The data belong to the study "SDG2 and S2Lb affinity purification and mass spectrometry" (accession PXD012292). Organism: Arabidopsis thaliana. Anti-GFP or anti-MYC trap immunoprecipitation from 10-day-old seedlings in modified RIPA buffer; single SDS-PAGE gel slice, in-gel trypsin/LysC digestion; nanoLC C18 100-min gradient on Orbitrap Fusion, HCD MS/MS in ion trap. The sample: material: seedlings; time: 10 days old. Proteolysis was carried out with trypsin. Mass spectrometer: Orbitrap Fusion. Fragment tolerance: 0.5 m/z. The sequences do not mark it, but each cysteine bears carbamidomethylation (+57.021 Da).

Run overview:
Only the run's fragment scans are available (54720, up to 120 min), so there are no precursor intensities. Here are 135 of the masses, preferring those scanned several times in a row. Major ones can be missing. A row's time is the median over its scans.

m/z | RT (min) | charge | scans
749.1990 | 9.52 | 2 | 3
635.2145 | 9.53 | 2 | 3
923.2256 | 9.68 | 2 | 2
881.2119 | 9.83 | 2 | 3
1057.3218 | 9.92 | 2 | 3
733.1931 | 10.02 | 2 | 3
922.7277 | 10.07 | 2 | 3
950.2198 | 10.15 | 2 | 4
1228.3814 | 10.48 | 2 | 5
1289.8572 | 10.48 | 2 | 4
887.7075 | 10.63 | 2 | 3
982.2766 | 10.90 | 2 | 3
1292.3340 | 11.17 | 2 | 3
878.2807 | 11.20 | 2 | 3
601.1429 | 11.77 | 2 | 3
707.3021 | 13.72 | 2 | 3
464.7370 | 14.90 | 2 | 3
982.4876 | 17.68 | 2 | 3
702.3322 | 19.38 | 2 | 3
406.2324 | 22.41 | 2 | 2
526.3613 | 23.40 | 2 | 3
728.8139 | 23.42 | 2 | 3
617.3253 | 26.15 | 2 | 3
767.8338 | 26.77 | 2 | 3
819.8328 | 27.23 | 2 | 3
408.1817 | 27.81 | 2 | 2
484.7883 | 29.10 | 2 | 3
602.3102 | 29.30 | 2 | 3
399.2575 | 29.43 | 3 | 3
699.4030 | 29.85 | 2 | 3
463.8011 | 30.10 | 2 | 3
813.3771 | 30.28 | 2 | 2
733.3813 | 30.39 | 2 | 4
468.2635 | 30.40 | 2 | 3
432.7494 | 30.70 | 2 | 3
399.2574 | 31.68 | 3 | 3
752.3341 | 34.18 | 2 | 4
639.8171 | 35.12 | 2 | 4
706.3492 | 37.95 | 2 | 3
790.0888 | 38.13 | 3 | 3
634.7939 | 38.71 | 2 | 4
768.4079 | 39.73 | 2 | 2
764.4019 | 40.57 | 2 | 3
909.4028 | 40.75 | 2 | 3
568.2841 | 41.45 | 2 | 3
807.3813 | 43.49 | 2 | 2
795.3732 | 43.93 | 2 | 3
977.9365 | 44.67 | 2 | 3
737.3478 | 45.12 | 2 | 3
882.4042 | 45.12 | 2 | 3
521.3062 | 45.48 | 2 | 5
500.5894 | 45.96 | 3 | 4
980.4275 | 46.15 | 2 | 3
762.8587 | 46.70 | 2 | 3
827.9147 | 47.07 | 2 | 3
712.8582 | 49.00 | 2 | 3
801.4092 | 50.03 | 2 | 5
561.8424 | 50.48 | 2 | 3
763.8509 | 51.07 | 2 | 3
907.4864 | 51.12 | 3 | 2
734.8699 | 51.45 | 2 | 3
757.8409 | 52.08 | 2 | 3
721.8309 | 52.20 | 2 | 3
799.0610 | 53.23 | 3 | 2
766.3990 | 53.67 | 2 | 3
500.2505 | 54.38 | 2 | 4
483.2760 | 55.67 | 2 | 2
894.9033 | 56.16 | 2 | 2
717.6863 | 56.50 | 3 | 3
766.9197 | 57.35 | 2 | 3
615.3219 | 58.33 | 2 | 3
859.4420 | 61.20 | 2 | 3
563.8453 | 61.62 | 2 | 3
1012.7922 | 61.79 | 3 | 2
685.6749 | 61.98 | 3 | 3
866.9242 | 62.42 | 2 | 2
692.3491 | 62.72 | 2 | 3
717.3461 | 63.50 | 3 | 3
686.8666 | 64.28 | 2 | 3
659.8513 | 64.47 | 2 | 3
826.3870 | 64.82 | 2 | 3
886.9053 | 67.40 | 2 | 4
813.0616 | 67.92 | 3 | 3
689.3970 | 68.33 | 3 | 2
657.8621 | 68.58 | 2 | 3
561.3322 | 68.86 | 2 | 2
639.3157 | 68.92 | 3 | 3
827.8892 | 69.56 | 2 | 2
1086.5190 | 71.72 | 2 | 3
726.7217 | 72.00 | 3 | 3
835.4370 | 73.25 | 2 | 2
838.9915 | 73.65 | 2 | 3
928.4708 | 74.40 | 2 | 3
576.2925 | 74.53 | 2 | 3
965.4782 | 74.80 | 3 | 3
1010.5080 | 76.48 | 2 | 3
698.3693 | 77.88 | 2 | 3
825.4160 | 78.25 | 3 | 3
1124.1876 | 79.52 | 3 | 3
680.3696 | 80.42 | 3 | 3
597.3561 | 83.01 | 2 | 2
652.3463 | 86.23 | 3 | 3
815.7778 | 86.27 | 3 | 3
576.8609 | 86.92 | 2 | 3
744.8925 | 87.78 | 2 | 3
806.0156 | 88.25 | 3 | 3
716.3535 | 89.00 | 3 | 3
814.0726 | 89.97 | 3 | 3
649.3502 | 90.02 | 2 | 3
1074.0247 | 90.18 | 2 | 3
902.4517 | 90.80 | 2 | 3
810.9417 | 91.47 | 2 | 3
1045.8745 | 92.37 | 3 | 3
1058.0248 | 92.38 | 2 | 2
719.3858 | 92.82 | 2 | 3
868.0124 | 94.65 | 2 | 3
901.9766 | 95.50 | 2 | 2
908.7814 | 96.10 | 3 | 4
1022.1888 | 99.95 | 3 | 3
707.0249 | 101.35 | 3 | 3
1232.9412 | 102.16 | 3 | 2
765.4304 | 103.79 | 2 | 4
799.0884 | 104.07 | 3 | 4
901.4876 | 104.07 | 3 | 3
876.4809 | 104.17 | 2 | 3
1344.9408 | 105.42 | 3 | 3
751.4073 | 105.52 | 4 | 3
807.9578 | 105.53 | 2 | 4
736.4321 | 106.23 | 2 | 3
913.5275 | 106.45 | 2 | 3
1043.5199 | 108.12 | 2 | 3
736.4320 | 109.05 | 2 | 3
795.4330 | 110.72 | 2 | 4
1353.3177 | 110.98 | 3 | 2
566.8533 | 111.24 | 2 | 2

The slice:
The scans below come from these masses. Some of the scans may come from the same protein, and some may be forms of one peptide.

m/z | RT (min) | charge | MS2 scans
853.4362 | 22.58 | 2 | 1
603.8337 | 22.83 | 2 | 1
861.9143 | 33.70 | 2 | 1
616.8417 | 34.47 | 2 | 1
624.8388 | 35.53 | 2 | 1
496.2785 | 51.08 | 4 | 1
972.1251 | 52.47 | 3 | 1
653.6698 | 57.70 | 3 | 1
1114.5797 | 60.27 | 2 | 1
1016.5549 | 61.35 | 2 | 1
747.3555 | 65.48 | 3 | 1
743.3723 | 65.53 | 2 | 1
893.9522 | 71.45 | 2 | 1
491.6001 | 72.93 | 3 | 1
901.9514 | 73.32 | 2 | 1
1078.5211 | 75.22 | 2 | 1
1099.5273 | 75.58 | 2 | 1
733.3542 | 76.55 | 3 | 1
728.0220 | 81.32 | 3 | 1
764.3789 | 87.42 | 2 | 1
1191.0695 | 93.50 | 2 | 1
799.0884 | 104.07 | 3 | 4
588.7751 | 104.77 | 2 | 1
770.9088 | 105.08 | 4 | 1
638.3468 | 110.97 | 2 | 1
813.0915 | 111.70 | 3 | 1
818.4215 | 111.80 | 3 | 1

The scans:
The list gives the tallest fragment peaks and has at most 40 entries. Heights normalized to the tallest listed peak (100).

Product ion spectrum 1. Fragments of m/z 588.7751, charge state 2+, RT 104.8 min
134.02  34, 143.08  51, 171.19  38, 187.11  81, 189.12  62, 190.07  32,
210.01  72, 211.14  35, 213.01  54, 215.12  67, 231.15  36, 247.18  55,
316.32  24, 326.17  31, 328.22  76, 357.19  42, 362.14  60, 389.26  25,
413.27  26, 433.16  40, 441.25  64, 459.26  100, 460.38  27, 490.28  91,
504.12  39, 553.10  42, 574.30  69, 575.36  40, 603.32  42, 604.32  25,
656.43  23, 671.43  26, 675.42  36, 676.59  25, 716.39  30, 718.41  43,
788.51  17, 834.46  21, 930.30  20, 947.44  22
Proposed sequence: DVFAGIDPDLD (0.99)
Source protein: Photosystem II CP47 reaction center protein (psbB, P56777)
Explained peaks:
  459.26 y4
  490.28 b5
  187.11 a2
  574.30 y5
  215.12 b2
  362.14 y3 or b3
  247.18 y2
  718.41 b7
  603.32 b6
  433.16 b4
  134.02 y1
  460.38 y4 13C
  930.30 b9

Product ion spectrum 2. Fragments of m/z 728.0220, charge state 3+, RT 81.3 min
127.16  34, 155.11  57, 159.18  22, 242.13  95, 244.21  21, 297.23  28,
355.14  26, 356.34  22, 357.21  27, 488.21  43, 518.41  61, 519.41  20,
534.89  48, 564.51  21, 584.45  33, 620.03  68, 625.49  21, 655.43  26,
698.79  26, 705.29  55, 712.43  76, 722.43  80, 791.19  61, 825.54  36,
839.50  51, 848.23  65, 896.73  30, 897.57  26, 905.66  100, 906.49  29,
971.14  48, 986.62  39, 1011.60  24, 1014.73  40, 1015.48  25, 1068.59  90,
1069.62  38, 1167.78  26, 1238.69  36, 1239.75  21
Proposed sequence: (+26.02)-AGSMDNGDGIAVGWLGHPVFR (0.85); or something else (0.15)
Source protein: Photosystem II CP47 reaction center protein (psbB, P56777)
Explained peaks:
  905.66 y17^2
  242.13 b3
  1068.59 y9
  722.43 precursor-H2O^3
  712.43 y6
  620.03 y11^2
  848.23 y16^2
  518.41 y4
  791.19 y15^2
  155.11 b2
  705.29 y13^2
  971.14 y18^2
  534.89 y9^2
  488.21 b5
  1014.73 y19^2
  1069.62 y9 13C
  1238.69 y11
  825.54 y7
  127.16 a2
  584.45 y10^2
  355.14 b4-H2O
  1167.78 y10
  655.43 y5
  1011.60 y8
  159.18 Imm-W
  1239.75 y11 13C
  519.41 y4 13C

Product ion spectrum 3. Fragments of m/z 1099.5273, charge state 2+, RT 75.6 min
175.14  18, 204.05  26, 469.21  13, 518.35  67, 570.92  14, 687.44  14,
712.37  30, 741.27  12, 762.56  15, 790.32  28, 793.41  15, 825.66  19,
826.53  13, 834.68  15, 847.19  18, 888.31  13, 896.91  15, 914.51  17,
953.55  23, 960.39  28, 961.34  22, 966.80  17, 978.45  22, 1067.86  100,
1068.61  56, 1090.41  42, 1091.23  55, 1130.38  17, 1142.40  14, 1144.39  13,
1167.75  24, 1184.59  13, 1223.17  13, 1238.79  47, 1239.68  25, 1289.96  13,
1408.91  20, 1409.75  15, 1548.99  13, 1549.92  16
Against scan 2, this peptide measures about 16.00 Da heavier. Shared peaks include scan 2's y4, y6, y7, y9, y10 and y11.
Proposed sequence: (+26.02)-AGSM(+15.99)DNGDGIAVGWLGHPVFR (0.55); or something else (0.45)
Source protein: Photosystem II CP47 reaction center protein (psbB, P56777), if the peptide is right
Explained peaks:
  518.35 y4
  1068.61 y9
  1238.79 y11
  1090.41 precursor-H2O^2
  712.37 y6
  790.32 b8
  960.39 b10
  1239.68 y11 13C
  1167.75 y10
  961.34 b10 13C
  1408.91 y13
  825.66 y7
  175.14 y1
  847.19 b9
  1130.38 b12
  762.56 y14^2
  1409.75 y13 13C

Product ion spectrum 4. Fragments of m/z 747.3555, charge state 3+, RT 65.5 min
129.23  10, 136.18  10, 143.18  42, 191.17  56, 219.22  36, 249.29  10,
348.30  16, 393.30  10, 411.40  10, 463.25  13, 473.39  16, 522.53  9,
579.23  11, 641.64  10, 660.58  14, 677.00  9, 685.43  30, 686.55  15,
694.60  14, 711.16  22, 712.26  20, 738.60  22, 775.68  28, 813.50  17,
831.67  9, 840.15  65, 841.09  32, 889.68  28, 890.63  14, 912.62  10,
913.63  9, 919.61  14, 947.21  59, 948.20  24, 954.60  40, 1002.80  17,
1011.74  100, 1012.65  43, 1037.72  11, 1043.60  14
Proposed sequence: SMEDVEETYIMVKPDGIQR (0.99)
Source protein: Nucleoside diphosphate kinase II, chloroplastic (NDPK2, O64903)
Explained peaks:
  1011.74 y17^2
  840.15 y14^2
  947.21 y16^2
  191.17 a2
  219.22 b2
  685.43 y6
  775.68 y13^2
  889.68 y15^2
  711.16 y12^2
  813.50 y7
  1002.80 y17-H2O^2
  473.39 y4
  348.30 b3
  686.55 y6 13C
  660.58 y11^2
  1043.60 y9
  463.25 b4
  579.23 y10^2
  912.62 y8
  136.18 Imm-Y
  522.53 y9^2

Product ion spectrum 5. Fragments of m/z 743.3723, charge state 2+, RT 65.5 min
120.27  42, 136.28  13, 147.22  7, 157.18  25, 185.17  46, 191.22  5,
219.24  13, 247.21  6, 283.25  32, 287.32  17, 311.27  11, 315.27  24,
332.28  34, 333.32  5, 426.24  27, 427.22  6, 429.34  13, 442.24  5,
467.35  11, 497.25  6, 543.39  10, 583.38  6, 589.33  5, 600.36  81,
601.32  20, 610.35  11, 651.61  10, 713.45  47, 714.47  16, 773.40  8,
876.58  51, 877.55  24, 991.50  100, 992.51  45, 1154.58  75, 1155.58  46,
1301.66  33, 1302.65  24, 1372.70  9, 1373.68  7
Proposed sequence: LAFYDYIGNNPAK (0.99)
Source protein: Photosystem II CP47 reaction center protein (psbB, P56777)
Explained peaks:
  991.50 y9
  600.36 y6
  1154.58 y10
  876.58 y8
  713.45 y7
  1155.58 y10 13C
  185.17 b2
  992.51 y9 13C
  120.27 Imm-F
  332.28 b3
  1301.66 y11
  157.18 a2
  1302.65 y11 13C
  315.27 y3
  877.55 y8 13C
  601.32 y6 13C
  714.47 y7 13C
  429.34 y4
  136.28 Imm-Y
  610.35 b5
  467.35 a4
  543.39 y5
  651.61 y11^2
  1372.70 y12
  773.40 b6
  1373.68 y12 13C
  147.22 y1
  583.38 y6-NH3

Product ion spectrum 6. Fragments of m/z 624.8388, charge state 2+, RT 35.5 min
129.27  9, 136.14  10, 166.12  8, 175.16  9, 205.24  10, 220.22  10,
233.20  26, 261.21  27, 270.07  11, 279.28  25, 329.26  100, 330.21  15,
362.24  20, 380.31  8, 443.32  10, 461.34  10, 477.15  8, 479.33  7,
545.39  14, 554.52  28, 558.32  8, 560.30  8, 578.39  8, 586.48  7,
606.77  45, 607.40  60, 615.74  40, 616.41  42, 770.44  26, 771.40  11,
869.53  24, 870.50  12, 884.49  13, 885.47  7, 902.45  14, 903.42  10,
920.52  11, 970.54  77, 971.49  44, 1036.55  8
Proposed sequence: (+42.01)-VHTVVLNDPGR (0.70); or something else (0.30)
Source protein: Photosystem II CP47 reaction center protein (psbB, P56777), if the peptide is right
Explained peaks:
  329.26 y3
  970.54 y9
  971.49 y9 13C
  615.74 precursor-H2O^2
  554.52 y10^2
  261.21 b2-H2O
  770.44 y7
  279.28 b2
  869.53 y8
  362.24 b3-H2O
  545.39 y10-H2O^2
  902.45 b8-H2O
  870.50 y8 13C
  920.52 b8
  771.40 y7 13C
  461.34 b4-H2O
  903.42 b8-H2O 13C
  175.16 y1
  380.31 b3
  560.30 b5-H2O
  558.32 y5
  578.39 b5
  479.33 b4

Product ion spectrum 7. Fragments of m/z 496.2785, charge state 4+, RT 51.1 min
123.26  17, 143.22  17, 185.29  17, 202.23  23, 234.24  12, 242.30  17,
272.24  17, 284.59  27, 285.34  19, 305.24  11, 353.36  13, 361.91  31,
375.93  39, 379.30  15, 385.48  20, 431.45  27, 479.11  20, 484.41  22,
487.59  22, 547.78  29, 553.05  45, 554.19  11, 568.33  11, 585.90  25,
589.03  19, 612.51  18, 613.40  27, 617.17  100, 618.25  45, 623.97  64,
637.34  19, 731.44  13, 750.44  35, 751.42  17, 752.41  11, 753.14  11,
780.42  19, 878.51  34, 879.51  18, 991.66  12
Proposed sequence: LNNHGTLGALLQHEVLPR (0.99)
Source protein: Mitochondrial outer membrane protein porin 2 (VDAC2, Q9FJX3)
Explained peaks:
  617.17 y11^2 or b12^2
  623.97 y17^3
  553.05 y9^2 or b11^2
  375.93 b7^2 or y6^2
  750.44 y6 or b7
  878.51 y7 or b9
  547.78 y15^3
  613.40 y5
  585.90 y16^3
  484.41 y4
  637.34 b6
  272.24 y2
  991.66 y8 or b10

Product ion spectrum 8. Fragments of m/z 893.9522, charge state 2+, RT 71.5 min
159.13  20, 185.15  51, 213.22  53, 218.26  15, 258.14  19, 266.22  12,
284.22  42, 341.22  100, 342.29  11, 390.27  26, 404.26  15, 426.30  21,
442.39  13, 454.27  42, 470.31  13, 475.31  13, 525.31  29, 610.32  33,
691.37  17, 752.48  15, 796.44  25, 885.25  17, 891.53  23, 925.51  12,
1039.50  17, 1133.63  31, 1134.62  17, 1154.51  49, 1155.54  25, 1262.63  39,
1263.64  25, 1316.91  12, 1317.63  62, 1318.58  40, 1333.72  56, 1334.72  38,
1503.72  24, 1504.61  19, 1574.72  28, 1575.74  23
Proposed sequence: (+26.02)-VSAGLAENQSLSEAWAK (0.90)
Source protein: Photosystem II CP47 reaction center protein (psbB, P56777)
Explained peaks:
  341.22 b4
  1333.72 y12
  213.22 b2
  185.15 a2
  284.22 b3
  454.27 b5
  1262.63 y11
  1334.72 y12 13C
  1133.63 y10
  525.31 b6
  1574.72 y15
  1263.64 y11 13C
  1503.72 y14
  1575.74 y15 13C
  891.53 y8
  426.30 a5
  159.13 Imm-W
  1504.61 y14 13C
  1134.62 y10 13C
  691.37 y6
  885.25 precursor-H2O^2
  218.26 y2
  752.48 y14^2
  404.26 y3
  475.31 y4
  266.22 b3-H2O

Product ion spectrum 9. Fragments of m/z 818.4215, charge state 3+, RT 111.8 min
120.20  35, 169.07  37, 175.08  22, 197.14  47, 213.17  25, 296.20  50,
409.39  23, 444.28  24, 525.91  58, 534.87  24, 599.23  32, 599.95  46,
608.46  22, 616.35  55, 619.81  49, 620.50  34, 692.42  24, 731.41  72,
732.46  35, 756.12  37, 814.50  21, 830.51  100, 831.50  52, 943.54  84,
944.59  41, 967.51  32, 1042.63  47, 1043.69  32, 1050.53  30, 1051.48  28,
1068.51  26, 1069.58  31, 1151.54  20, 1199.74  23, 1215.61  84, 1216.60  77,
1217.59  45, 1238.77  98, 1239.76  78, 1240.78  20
Proposed sequence: (+42.01)-RM(+15.99)PTFFETFPVVLVDGDGIVR (0.50); or something else (0.50)
Source protein: Photosystem II CP47 reaction center protein (psbB, P56777), if the peptide is right
Explained peaks:
  830.51 y8
  1238.77 y12
  943.54 y9
  1215.61 b9
  1239.76 y12 13C
  1216.60 b9 13C
  731.41 y7
  616.35 y6
  831.50 y8 13C
  619.81 y12^2
  1042.63 y10
  944.59 y9 13C
  756.12 b12^2
  120.20 Imm-F
  732.46 y7 13C
  1043.69 y10 13C
  967.51 b7
  1050.53 b8-H2O
  1068.51 b8
  213.17 b3-H2O^2
  534.87 b8^2
  444.28 y4
  175.08 y1
  608.46 b9^2

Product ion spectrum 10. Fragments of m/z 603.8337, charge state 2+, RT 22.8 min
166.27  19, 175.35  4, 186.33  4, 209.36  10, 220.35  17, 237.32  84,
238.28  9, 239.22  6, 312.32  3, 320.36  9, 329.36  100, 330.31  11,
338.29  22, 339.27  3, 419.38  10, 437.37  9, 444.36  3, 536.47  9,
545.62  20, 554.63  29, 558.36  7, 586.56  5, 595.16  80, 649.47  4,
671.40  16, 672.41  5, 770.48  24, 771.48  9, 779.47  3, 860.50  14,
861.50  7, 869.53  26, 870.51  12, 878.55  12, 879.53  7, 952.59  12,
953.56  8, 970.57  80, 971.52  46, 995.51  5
Proposed sequence: VHTVVLNDPGR (0.99)
Source protein: Photosystem II CP47 reaction center protein (psbB, P56777)
Explained peaks:
  329.36 y3
  237.32 b2
  970.57 y9
  595.16 precursor-H2O^2
  971.52 y9 13C
  554.63 y10^2
  869.53 y8
  770.48 y7
  338.29 b3
  545.62 y10-H2O^2
  671.40 y6
  860.50 b8-H2O
  878.55 b8
  952.59 y9-H2O
  870.51 y8 13C
  209.36 a2
  419.38 b4-H2O
  320.36 b3-H2O
  536.47 b5
  437.37 b4
  771.48 y7 13C
  558.36 y5
  879.53 b8 13C
  672.41 y6 13C
  649.47 b6
  175.35 y1
  312.32 y3-NH3
  444.36 y4

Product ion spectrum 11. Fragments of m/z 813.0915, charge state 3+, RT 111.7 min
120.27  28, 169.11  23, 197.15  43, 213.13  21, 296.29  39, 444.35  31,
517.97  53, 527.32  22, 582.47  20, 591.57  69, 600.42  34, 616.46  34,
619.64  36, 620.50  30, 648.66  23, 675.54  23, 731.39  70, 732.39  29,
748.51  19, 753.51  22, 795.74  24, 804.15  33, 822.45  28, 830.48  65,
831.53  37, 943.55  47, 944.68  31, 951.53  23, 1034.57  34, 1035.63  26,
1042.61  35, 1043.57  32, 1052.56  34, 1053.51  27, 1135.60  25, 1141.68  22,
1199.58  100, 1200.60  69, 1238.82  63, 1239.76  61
Proposed sequence: (+42.01)-RMPTFFETFPVVLVDGDGIVR (0.55); or something else (0.45)
Source protein: Photosystem II CP47 reaction center protein (psbB, P56777), if the peptide is right
Explained peaks:
  1199.58 b9
  731.39 y7
  1200.60 b9 13C
  830.48 y8
  1238.82 y12
  1239.76 y12 13C
  943.55 y9
  831.53 y8 13C
  1042.61 y10
  600.42 b9^2
  1052.56 b8
  616.46 y6
  444.35 y4
  944.68 y9 13C
  732.39 y7 13C
  822.45 b6
  120.27 Imm-F
  1053.51 b8 13C
  795.74 b13-H2O^2
  675.54 b5
  951.53 b7
  648.66 b10^2
  1141.68 y11

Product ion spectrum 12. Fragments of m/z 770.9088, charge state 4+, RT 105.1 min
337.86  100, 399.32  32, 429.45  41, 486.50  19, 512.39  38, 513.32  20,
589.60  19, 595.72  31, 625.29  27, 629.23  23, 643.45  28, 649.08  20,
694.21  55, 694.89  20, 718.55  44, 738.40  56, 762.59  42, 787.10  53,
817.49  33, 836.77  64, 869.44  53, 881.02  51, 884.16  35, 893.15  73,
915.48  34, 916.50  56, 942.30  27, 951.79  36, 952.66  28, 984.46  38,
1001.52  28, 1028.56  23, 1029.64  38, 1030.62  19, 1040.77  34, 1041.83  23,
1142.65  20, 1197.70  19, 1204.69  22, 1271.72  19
Proposed sequence: MPTFFETFPVVLVDGDGIVRADVPFRR (0.90)
Source protein: Photosystem II CP47 reaction center protein (psbB, P56777)
Explained peaks:
  337.86 y5^2
  893.15 y16^2
  836.77 y15^2
  694.21 y19^3
  787.10 y14^2
  951.79 y25^3
  1040.77 y19^2
  595.72 y16^3
  1001.52 b8
  643.45 y11^2
  942.30 y17^2
  649.08 b11^2
  1197.70 b10

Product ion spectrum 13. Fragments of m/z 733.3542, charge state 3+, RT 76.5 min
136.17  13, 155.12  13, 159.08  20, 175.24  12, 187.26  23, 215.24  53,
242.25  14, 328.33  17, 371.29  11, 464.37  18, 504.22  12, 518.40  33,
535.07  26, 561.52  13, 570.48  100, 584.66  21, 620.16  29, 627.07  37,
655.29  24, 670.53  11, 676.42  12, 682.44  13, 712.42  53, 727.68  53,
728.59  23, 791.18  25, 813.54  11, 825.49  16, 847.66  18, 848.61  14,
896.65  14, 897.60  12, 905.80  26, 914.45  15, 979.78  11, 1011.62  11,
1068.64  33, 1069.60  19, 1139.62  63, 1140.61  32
Against scan 2, the neutral mass is about 16.00 Da heavier. Shared peaks include scan 2's y7, y8, y9, y9^2, y10^2, y11^2, y15^2 and y17^2. Moved by the same mass: that scan's b5 to 504.22.
Proposed sequence: (+26.02)-AGSM(+15.99)DNGDGIAVGWLGHPVFR (0.85); or something else (0.15)
Source protein: Photosystem II CP47 reaction center protein (psbB, P56777)
Explained peaks:
  712.42 y6
  727.68 precursor-H2O^3
  1068.64 y9
  518.40 y4
  620.16 y11^2
  535.07 y9^2
  905.80 y17^2
  791.18 y15^2
  655.29 y5
  584.66 y10^2
  159.08 Imm-W
  1069.60 y9 13C
  328.33 y5^2
  825.49 y7
  242.25 b3
  896.65 y17-H2O^2
  155.12 b2
  682.44 y19^3
  676.42 y12^2
  175.24 y1
  504.22 b5
  1011.62 y8
  371.29 b4-H2O

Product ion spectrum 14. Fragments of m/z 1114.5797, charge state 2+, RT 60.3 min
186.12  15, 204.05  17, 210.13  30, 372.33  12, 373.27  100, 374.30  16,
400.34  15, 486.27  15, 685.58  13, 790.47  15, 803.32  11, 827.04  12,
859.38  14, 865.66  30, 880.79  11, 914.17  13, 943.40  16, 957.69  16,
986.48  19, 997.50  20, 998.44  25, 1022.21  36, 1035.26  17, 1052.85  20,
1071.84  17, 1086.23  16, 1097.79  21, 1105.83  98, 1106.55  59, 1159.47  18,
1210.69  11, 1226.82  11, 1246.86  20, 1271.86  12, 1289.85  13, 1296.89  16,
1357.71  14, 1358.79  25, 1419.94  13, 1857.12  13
Proposed sequence: VSAGLAENQSLSEAWAKIPEK (0.90)
Source protein: Photosystem II CP47 reaction center protein (psbB, P56777)
Explained peaks:
  373.27 y3
  1105.83 precursor-H2O^2
  1106.55 precursor-NH3^2
  865.66 y15^2
  1358.79 y12
  986.48 y18^2
  1071.84 y9
  957.69 y17^2 or b10
  374.30 y3 13C
  486.27 y4
  400.34 a5
  1357.71 b14
  685.58 y6
  1271.86 y11

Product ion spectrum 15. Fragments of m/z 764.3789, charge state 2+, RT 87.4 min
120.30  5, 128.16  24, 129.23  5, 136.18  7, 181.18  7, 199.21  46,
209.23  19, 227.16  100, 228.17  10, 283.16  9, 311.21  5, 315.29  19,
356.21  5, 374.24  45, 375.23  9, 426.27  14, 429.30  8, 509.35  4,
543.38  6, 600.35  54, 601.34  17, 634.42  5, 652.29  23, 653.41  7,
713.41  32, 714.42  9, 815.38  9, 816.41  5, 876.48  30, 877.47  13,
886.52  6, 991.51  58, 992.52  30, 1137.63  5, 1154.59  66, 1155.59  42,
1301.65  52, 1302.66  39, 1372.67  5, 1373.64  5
Compared with scan 5, this peptide measures about 42.01 Da heavier. The peaks in common include scan 5's y5, y6, y7, y8, y9, y10, y11 and y12. Shifted by that mass: that scan's b2 to 227.16, b3 to 374.24, b5 to 652.29, b6 to 815.38.
Proposed sequence: (+42.01)-LAFYDYIGNNPAK (0.80); or something else (0.20)
Source protein: Photosystem II CP47 reaction center protein (psbB, P56777), if the peptide is right
Explained peaks:
  227.16 b2
  1154.59 y10
  991.51 y9
  600.35 y6
  1301.65 y11
  199.21 a2
  374.24 b3
  1155.59 y10 13C
  1302.66 y11 13C
  713.41 y7
  992.52 y9 13C
  876.48 y8
  128.16 a1
  652.29 b5
  209.23 b2-H2O
  315.29 y3
  601.34 y6 13C
  877.47 y8 13C
  714.42 y7 13C
  815.38 b6
  375.23 b3 13C
  429.30 y4
  136.18 Imm-Y
  653.41 b5 13C
  543.38 y5
  120.30 Imm-F
  816.41 b6 13C
  1373.64 y12 13C
  1372.67 y12
  356.21 b3-H2O
  634.42 b5-H2O
  1137.63 y10-NH3
  509.35 a4

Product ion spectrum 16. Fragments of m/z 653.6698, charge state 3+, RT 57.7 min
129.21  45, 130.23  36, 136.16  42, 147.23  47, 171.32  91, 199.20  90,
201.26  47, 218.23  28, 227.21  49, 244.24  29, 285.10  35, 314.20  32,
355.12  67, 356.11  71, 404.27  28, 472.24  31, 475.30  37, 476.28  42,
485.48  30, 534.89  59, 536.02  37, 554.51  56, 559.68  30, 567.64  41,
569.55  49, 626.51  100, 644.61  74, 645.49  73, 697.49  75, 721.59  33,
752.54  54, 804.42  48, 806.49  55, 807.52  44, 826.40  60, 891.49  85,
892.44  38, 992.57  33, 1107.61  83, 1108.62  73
Compared with scan 8, the neutral mass is about 172.10 Da heavier. Recurring here: that scan's y2, y3, y4, y8 and y14^2. Moved by the same mass: scan 8's b5 to 626.51 (b6 here), b6 to 697.49 (b7 here).
Proposed sequence: (+42.01)-RVSAGLAENQSLSEAWAK (0.75); or something else (0.25)
Source protein: Photosystem II CP47 reaction center protein (psbB, P56777), if the peptide is right
Explained peaks:
  626.51 b6
  199.20 b1
  891.49 y8
  697.49 b7
  826.40 b8
  534.89 b10^2
  752.54 y14^2
  804.42 y7
  147.23 y1
  129.21 y1-H2O
  567.64 y10^2
  892.44 y8 13C
  475.30 y4
  218.23 y2
  404.27 y3

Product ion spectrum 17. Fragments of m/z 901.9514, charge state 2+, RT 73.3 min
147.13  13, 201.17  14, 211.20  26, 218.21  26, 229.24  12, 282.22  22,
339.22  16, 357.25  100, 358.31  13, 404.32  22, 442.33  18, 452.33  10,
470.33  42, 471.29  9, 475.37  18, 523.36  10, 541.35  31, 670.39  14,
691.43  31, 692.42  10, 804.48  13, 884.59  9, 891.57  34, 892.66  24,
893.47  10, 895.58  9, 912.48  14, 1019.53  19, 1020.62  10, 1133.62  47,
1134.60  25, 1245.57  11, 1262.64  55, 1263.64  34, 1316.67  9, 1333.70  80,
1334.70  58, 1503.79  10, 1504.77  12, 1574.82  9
Against scan 8, the neutral mass is about 16.00 Da heavier. Recurring here: that scan's y4, y6, y8, y10, y11, y12, y14 and y15. Shifted by that mass: that scan's b2 to 229.24, b4 to 357.25, b5 to 470.33, b6 to 541.35.
Proposed sequence: (+42.01)-VSAGLAENQSLSEAWAK (0.75); or something else (0.25)
Source protein: Photosystem II CP47 reaction center protein (psbB, P56777), if the peptide is right
Explained peaks:
  357.25 b4
  1333.70 y12
  1334.70 y12 13C
  1262.64 y11
  1133.62 y10
  470.33 b5
  891.57 y8
  1263.64 y11 13C
  541.35 b6
  691.43 y6
  211.20 b2-H2O
  218.21 y2
  1134.60 y10 13C
  892.66 y8 13C
  404.32 y3
  282.22 b3-H2O
  1019.53 y9
  475.37 y4
  442.33 a5
  339.22 b4-H2O
  201.17 a2 or y2-NH3
  670.39 b7
  912.48 b9
  804.48 y7
  147.13 y1
  358.31 b4 13C
  229.24 b2
  1504.77 y14 13C
  1245.57 y11-NH3
  692.42 y6 13C
  1020.62 y9 13C
  1503.79 y14
  523.36 b6-H2O
  452.33 b5-H2O
  471.29 b5 13C
  1574.82 y15
  1316.67 y12-NH3

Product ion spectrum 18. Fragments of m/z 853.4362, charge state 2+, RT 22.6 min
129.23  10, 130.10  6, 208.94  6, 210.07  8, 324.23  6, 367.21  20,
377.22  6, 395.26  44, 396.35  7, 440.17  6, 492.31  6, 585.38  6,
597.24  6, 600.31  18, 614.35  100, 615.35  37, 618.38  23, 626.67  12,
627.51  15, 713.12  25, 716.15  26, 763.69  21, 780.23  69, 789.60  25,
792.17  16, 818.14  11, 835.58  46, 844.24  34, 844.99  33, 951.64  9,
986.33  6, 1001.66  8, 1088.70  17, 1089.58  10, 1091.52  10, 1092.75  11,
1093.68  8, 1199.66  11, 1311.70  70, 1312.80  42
Proposed sequence: ASVHPGGVFVHPSGTEK (0.99)
Source protein: Probable sucrose-phosphatase 2 (SPP2, Q9SJ66)
Explained peaks:
  1311.70 y13
  395.26 b4
  1312.80 y13 13C
  844.24 precursor-H2O^2
  716.15 b15^2 or y14-H2O^2
  618.38 y6
  367.21 a4
  600.31 y6-H2O
  1088.70 b11
  818.14 y16^2
  1089.58 b11 13C
  129.23 y1-H2O
  951.64 b10
  1001.66 y9
  396.35 b4 13C
  492.31 b5

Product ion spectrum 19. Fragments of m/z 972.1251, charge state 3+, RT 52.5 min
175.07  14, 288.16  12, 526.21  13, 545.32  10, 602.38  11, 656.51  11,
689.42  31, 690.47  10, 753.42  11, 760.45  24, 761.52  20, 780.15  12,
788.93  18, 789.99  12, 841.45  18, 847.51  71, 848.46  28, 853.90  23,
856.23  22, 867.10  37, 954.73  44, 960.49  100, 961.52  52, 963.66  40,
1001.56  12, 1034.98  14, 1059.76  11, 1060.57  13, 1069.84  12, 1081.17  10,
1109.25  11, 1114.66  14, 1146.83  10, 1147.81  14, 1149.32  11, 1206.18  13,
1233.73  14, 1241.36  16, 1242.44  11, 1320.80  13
Proposed sequence: SSSATADTDRNSDQSASSSVLSASNSLLR (0.99)
Source protein: AT3g23700/MYM9_3 (SRRP1, Q9LK47)
Explained peaks:
  960.49 y9
  847.51 y8
  961.52 y9 13C
  689.42 y6
  848.46 y8 13C
  760.45 y7
  841.45 b17^2
  788.93 b16-H2O^2
  1241.36 y24^2
  1233.73 y12
  175.07 b2 or y1
  1320.80 y13
  288.16 y2
  753.42 b15-H2O^2
  602.38 y5
  1059.76 y10
  690.47 y6 13C

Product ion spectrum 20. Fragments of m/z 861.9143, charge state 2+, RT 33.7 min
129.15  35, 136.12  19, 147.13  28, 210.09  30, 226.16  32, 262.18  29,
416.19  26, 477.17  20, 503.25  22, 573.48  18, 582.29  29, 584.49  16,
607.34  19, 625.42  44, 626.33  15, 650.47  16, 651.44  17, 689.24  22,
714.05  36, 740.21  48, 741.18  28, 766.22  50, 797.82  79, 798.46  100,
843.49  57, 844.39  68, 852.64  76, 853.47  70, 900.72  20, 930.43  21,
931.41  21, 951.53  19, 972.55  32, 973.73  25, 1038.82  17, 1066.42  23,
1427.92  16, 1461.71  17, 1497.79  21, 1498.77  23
Proposed sequence: KPPSYSISDEDLESR (0.90)
Source protein: GCN5-related N-acetyltransferase 1, chloroplastic (SNAT2, Q9C666)
Explained peaks:
  797.82 y14^2
  852.64 precursor-H2O^2
  843.49 b8-NH3
  226.16 b2
  262.18 y2
  1498.77 y13 13C
  1497.79 y13
  136.12 Imm-Y
  573.48 b5
  1461.71 b13

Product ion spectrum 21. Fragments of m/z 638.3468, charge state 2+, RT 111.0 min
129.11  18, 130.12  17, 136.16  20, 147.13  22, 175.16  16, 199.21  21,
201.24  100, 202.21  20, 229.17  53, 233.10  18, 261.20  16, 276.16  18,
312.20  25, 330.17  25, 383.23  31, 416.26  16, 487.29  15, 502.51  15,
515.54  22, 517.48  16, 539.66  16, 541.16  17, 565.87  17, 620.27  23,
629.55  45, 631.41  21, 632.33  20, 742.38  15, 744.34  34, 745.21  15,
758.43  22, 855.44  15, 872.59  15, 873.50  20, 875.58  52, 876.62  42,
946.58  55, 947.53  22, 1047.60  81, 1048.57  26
Proposed sequence: DLTAMLEILEK (0.99)
Source protein: Serine/threonine-protein kinase BSK3 (BSK3, Q8W4L3)
Explained peaks:
  201.24 a2
  1047.60 y9
  946.58 y8
  229.17 b2
  875.58 y7
  629.55 precursor-H2O^2
  744.34 y6
  383.23 b4-H2O
  1048.57 y9 13C
  330.17 b3
  312.20 b3-H2O
  947.53 y8 13C
  147.13 y1
  631.41 y5
  129.11 y1-H2O
  276.16 y2
  745.21 y6 13C

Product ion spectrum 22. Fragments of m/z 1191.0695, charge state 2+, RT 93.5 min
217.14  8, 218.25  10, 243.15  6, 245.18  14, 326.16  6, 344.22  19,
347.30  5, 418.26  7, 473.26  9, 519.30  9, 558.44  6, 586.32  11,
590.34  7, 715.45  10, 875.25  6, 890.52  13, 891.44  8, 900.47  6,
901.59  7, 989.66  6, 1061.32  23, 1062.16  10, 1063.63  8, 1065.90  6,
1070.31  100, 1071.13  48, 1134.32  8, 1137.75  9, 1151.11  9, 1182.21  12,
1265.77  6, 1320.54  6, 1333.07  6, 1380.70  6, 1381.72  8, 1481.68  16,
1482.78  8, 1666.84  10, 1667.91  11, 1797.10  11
Proposed sequence: LEPFVEGQTDEFVNWATAEAK (0.99)
Source protein: hypothetical protein (At4g39150, A0A384LIF6)
Explained peaks:
  1070.31 y19^2
  1061.32 y19-H2O^2
  1481.68 y13
  890.52 y8
  1182.21 precursor-H2O^2
  586.32 b5
  1667.91 y15 13C
  218.25 y2
  715.45 b6
  1666.84 y15
  519.30 y5
  1482.78 y13 13C
  891.44 y8 13C
  590.34 y6
  418.26 y4
  1265.77 y11
  243.15 b2
  989.66 y9
  900.47 b8
  558.44 a5
  1380.70 y12
  347.30 y3

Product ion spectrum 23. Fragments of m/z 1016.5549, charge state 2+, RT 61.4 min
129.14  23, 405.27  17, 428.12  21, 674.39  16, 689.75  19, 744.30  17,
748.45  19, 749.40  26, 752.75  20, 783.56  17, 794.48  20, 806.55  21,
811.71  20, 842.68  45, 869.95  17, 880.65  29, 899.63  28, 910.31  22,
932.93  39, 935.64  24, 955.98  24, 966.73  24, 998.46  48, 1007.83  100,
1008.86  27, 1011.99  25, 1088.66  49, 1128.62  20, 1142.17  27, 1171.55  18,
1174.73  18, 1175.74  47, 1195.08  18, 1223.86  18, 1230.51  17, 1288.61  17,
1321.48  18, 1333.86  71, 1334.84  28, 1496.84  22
Proposed sequence: FSISTYSASGVALTSTALKK (0.90)
Source protein: Mitochondrial outer membrane protein porin 2 (VDAC2, Q9FJX3)
Explained peaks:
  1007.83 precursor-H2O^2
  1333.86 y14
  1088.66 y11
  1175.74 y12
  899.63 y18^2
  1334.84 y14 13C
  129.14 y1-H2O
  1496.84 y15
  748.45 y7
  1171.55 b12

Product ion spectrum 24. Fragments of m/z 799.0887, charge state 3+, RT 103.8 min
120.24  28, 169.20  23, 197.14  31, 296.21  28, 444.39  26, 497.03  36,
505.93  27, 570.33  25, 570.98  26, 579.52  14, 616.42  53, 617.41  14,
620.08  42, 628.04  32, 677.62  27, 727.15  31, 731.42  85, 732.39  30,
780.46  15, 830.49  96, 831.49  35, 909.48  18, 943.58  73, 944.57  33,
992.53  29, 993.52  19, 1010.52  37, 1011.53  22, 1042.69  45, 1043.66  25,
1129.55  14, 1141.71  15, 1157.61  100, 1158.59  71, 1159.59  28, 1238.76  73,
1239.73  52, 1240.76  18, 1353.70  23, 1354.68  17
Proposed sequence: RMPTFFETFPVVLVDGDGIVR (0.99)
Source protein: Photosystem II CP47 reaction center protein (psbB, P56777)
Explained peaks:
  1157.61 b9
  830.49 y8
  731.42 y7
  943.58 y9
  1238.76 y12
  1158.59 b9 13C
  616.42 y6
  1239.73 y12 13C
  1042.69 y10
  620.08 y12^2
  1010.52 b8
  831.49 y8 13C
  944.57 y9 13C
  628.04 b10^2
  727.15 b12^2
  732.39 y7 13C
  992.53 b8-H2O
  120.24 Imm-F
  505.93 b8^2
  677.62 b11^2
  444.39 y4
  570.33 b9-H2O^2
  1043.66 y10 13C
  1353.70 b11
  1011.53 b8 13C
  909.48 b7
  1354.68 b11 13C
  1141.71 y11
  780.46 b6
  617.41 y6 13C
  579.52 b9^2
  1129.55 a9

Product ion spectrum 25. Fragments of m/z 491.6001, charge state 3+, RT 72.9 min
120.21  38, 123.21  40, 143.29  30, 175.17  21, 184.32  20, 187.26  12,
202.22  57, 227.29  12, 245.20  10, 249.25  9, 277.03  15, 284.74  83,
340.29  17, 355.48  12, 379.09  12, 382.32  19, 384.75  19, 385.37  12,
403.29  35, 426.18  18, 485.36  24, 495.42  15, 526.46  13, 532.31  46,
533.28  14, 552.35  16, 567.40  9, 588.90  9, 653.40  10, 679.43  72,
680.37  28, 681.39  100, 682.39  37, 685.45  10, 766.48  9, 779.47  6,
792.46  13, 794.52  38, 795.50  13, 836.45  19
Proposed sequence: (+26.02)-RAQLGEIFELDR (0.70); or something else (0.30)
Source protein: Photosystem II CP47 reaction center protein (psbB, P56777), if the peptide is right
Explained peaks:
  681.39 b6
  679.43 y5
  202.22 y3^2
  532.31 y4
  120.21 Imm-F
  794.52 b7
  682.39 b6 13C
  403.29 y3
  680.37 y5 13C
  175.17 y1
  382.32 b3
  340.29 y5^2
  552.35 b5
  495.42 b4
  533.28 y4 13C
  795.50 b7 13C
  792.46 y6
  385.37 y3-H2O

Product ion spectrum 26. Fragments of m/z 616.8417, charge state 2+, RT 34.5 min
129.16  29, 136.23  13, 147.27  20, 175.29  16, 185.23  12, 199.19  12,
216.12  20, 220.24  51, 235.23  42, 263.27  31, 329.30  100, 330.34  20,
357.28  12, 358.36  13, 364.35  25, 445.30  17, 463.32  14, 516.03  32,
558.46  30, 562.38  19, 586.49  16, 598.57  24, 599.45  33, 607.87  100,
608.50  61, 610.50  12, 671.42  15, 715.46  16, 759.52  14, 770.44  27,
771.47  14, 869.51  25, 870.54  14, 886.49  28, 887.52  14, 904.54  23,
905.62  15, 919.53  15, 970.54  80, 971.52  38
Relative to scan 10, this peptide measures about 26.02 Da heavier. Shared peaks include that scan's y1, y3, y5, y6, y7, y8 and y9. Shifted by that mass: scan 10's b2 to 263.27, b3 to 364.35, b4 to 463.32, b5 to 562.38, b8 to 904.54.
Proposed sequence: (+26.02)-VHTVVLNDPGR (0.80); or something else (0.20)
Source protein: Photosystem II CP47 reaction center protein (psbB, P56777), if the peptide is right
Explained peaks:
  329.30 y3
  607.87 precursor-H2O^2
  970.54 y9
  235.23 a2
  971.52 y9 13C
  263.27 b2
  558.46 y5
  886.49 b8-H2O
  770.44 y7
  364.35 b3
  869.51 y8
  904.54 b8
  562.38 b5
  445.30 b4-H2O
  175.29 y1
  671.42 y6
  905.62 b8 13C
  771.47 y7 13C
  463.32 b4
  870.54 y8 13C

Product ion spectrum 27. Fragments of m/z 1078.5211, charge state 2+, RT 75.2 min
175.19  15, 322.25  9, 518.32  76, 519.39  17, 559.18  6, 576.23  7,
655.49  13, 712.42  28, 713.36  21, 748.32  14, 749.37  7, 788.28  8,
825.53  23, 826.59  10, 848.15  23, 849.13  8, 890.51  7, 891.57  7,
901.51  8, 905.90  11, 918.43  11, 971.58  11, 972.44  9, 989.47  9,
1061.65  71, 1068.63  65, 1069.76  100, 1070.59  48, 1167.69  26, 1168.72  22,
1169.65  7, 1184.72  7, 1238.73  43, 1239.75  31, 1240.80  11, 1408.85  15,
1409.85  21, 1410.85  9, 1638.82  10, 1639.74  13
Relative to scan 2, the neutral mass is about 26.02 Da lighter. The peaks in common include that scan's y5, y6, y7, y9, y10, y11, y16^2 and y17^2.
Proposed sequence: AGSMDNGDGIAVGWLGHPVFR (0.99)
Source protein: Photosystem II CP47 reaction center protein (psbB, P56777)
Explained peaks:
  1069.76 precursor-H2O^2
  518.32 y4
  1068.63 y9
  1238.73 y11
  1239.75 y11 13C
  712.42 y6
  1167.69 y10
  848.15 y16^2
  825.53 y7
  1168.72 y10 13C
  519.39 y4 13C
  175.19 y1
  1408.85 y13
  748.32 b8
  655.49 y5
  1639.74 b17 13C
  905.90 y17^2
  918.43 b10
  1638.82 b17
  826.59 y7 13C
  989.47 b11
  322.25 y2
  901.51 b10-NH3
  788.28 b9-NH3
  890.51 a10
  749.37 b8 13C
  576.23 b6
  559.18 b6-NH3

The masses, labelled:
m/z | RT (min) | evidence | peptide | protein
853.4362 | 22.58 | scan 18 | ASVHPGGVFVHPSGTEK | SPP2
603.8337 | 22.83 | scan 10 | VHTVVLNDPGR | psbB
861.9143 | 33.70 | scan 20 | KPPSYSISDEDLESR | SNAT2
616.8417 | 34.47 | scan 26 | (+26.02)-VHTVVLNDPGR (uncertain) | psbB, if the peptide is right
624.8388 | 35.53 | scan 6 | (+42.01)-VHTVVLNDPGR (uncertain) | psbB, if the peptide is right
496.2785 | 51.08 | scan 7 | LNNHGTLGALLQHEVLPR | VDAC2
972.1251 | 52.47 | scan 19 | SSSATADTDRNSDQSASSSVLSASNSLLR | SRRP1
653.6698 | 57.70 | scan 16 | (+42.01)-RVSAGLAENQSLSEAWAK (uncertain) | psbB, if the peptide is right
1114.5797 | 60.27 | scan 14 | VSAGLAENQSLSEAWAKIPEK | psbB
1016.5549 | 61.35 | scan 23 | FSISTYSASGVALTSTALKK | VDAC2
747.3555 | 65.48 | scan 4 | SMEDVEETYIMVKPDGIQR | NDPK2
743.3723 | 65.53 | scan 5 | LAFYDYIGNNPAK | psbB
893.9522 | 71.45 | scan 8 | (+26.02)-VSAGLAENQSLSEAWAK | psbB
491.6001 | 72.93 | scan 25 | (+26.02)-RAQLGEIFELDR (uncertain) | psbB, if the peptide is right
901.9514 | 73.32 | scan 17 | (+42.01)-VSAGLAENQSLSEAWAK (uncertain) | psbB, if the peptide is right
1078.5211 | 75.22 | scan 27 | AGSMDNGDGIAVGWLGHPVFR | psbB
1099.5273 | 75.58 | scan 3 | (+26.02)-AGSM(+15.99)DNGDGIAVGWLGHPVFR (uncertain) | psbB, if the peptide is right
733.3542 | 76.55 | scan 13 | (+26.02)-AGSM(+15.99)DNGDGIAVGWLGHPVFR | psbB
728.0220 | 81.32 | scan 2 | (+26.02)-AGSMDNGDGIAVGWLGHPVFR | psbB
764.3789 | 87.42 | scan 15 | (+42.01)-LAFYDYIGNNPAK (uncertain) | psbB, if the peptide is right
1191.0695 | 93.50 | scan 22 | LEPFVEGQTDEFVNWATAEAK | hypothetical protein (A0A384LIF6)
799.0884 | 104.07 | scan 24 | RMPTFFETFPVVLVDGDGIVR | psbB
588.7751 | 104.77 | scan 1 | DVFAGIDPDLD | psbB
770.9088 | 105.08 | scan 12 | MPTFFETFPVVLVDGDGIVRADVPFRR | psbB
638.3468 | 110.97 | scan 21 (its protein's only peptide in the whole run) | DLTAMLEILEK | BSK3 (rests on one peptide)
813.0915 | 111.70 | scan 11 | (+42.01)-RMPTFFETFPVVLVDGDGIVR (uncertain) | psbB, if the peptide is right
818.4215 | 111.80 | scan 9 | (+42.01)-RM(+15.99)PTFFETFPVVLVDGDGIVR (uncertain) | psbB, if the peptide is right

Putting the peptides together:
- Scans 1, 2, 5, 8, 10, 12, 13, 14, 24 and 27: 8 peptides of Photosystem II CP47 reaction center protein (psbB, P56777). These scans cover residues 8-18, 288-321, 327-347, 358-385 and 477-487 of its 508 residues. Scans 3, 6, 9, 11, 15, 16, 17, 25 and 26 may belong here too.
- Scans 7 and 23: 2 peptides of Mitochondrial outer membrane protein porin 2 (VDAC2, Q9FJX3). These scans cover residues 29-48 and 231-248 of its 276 residues.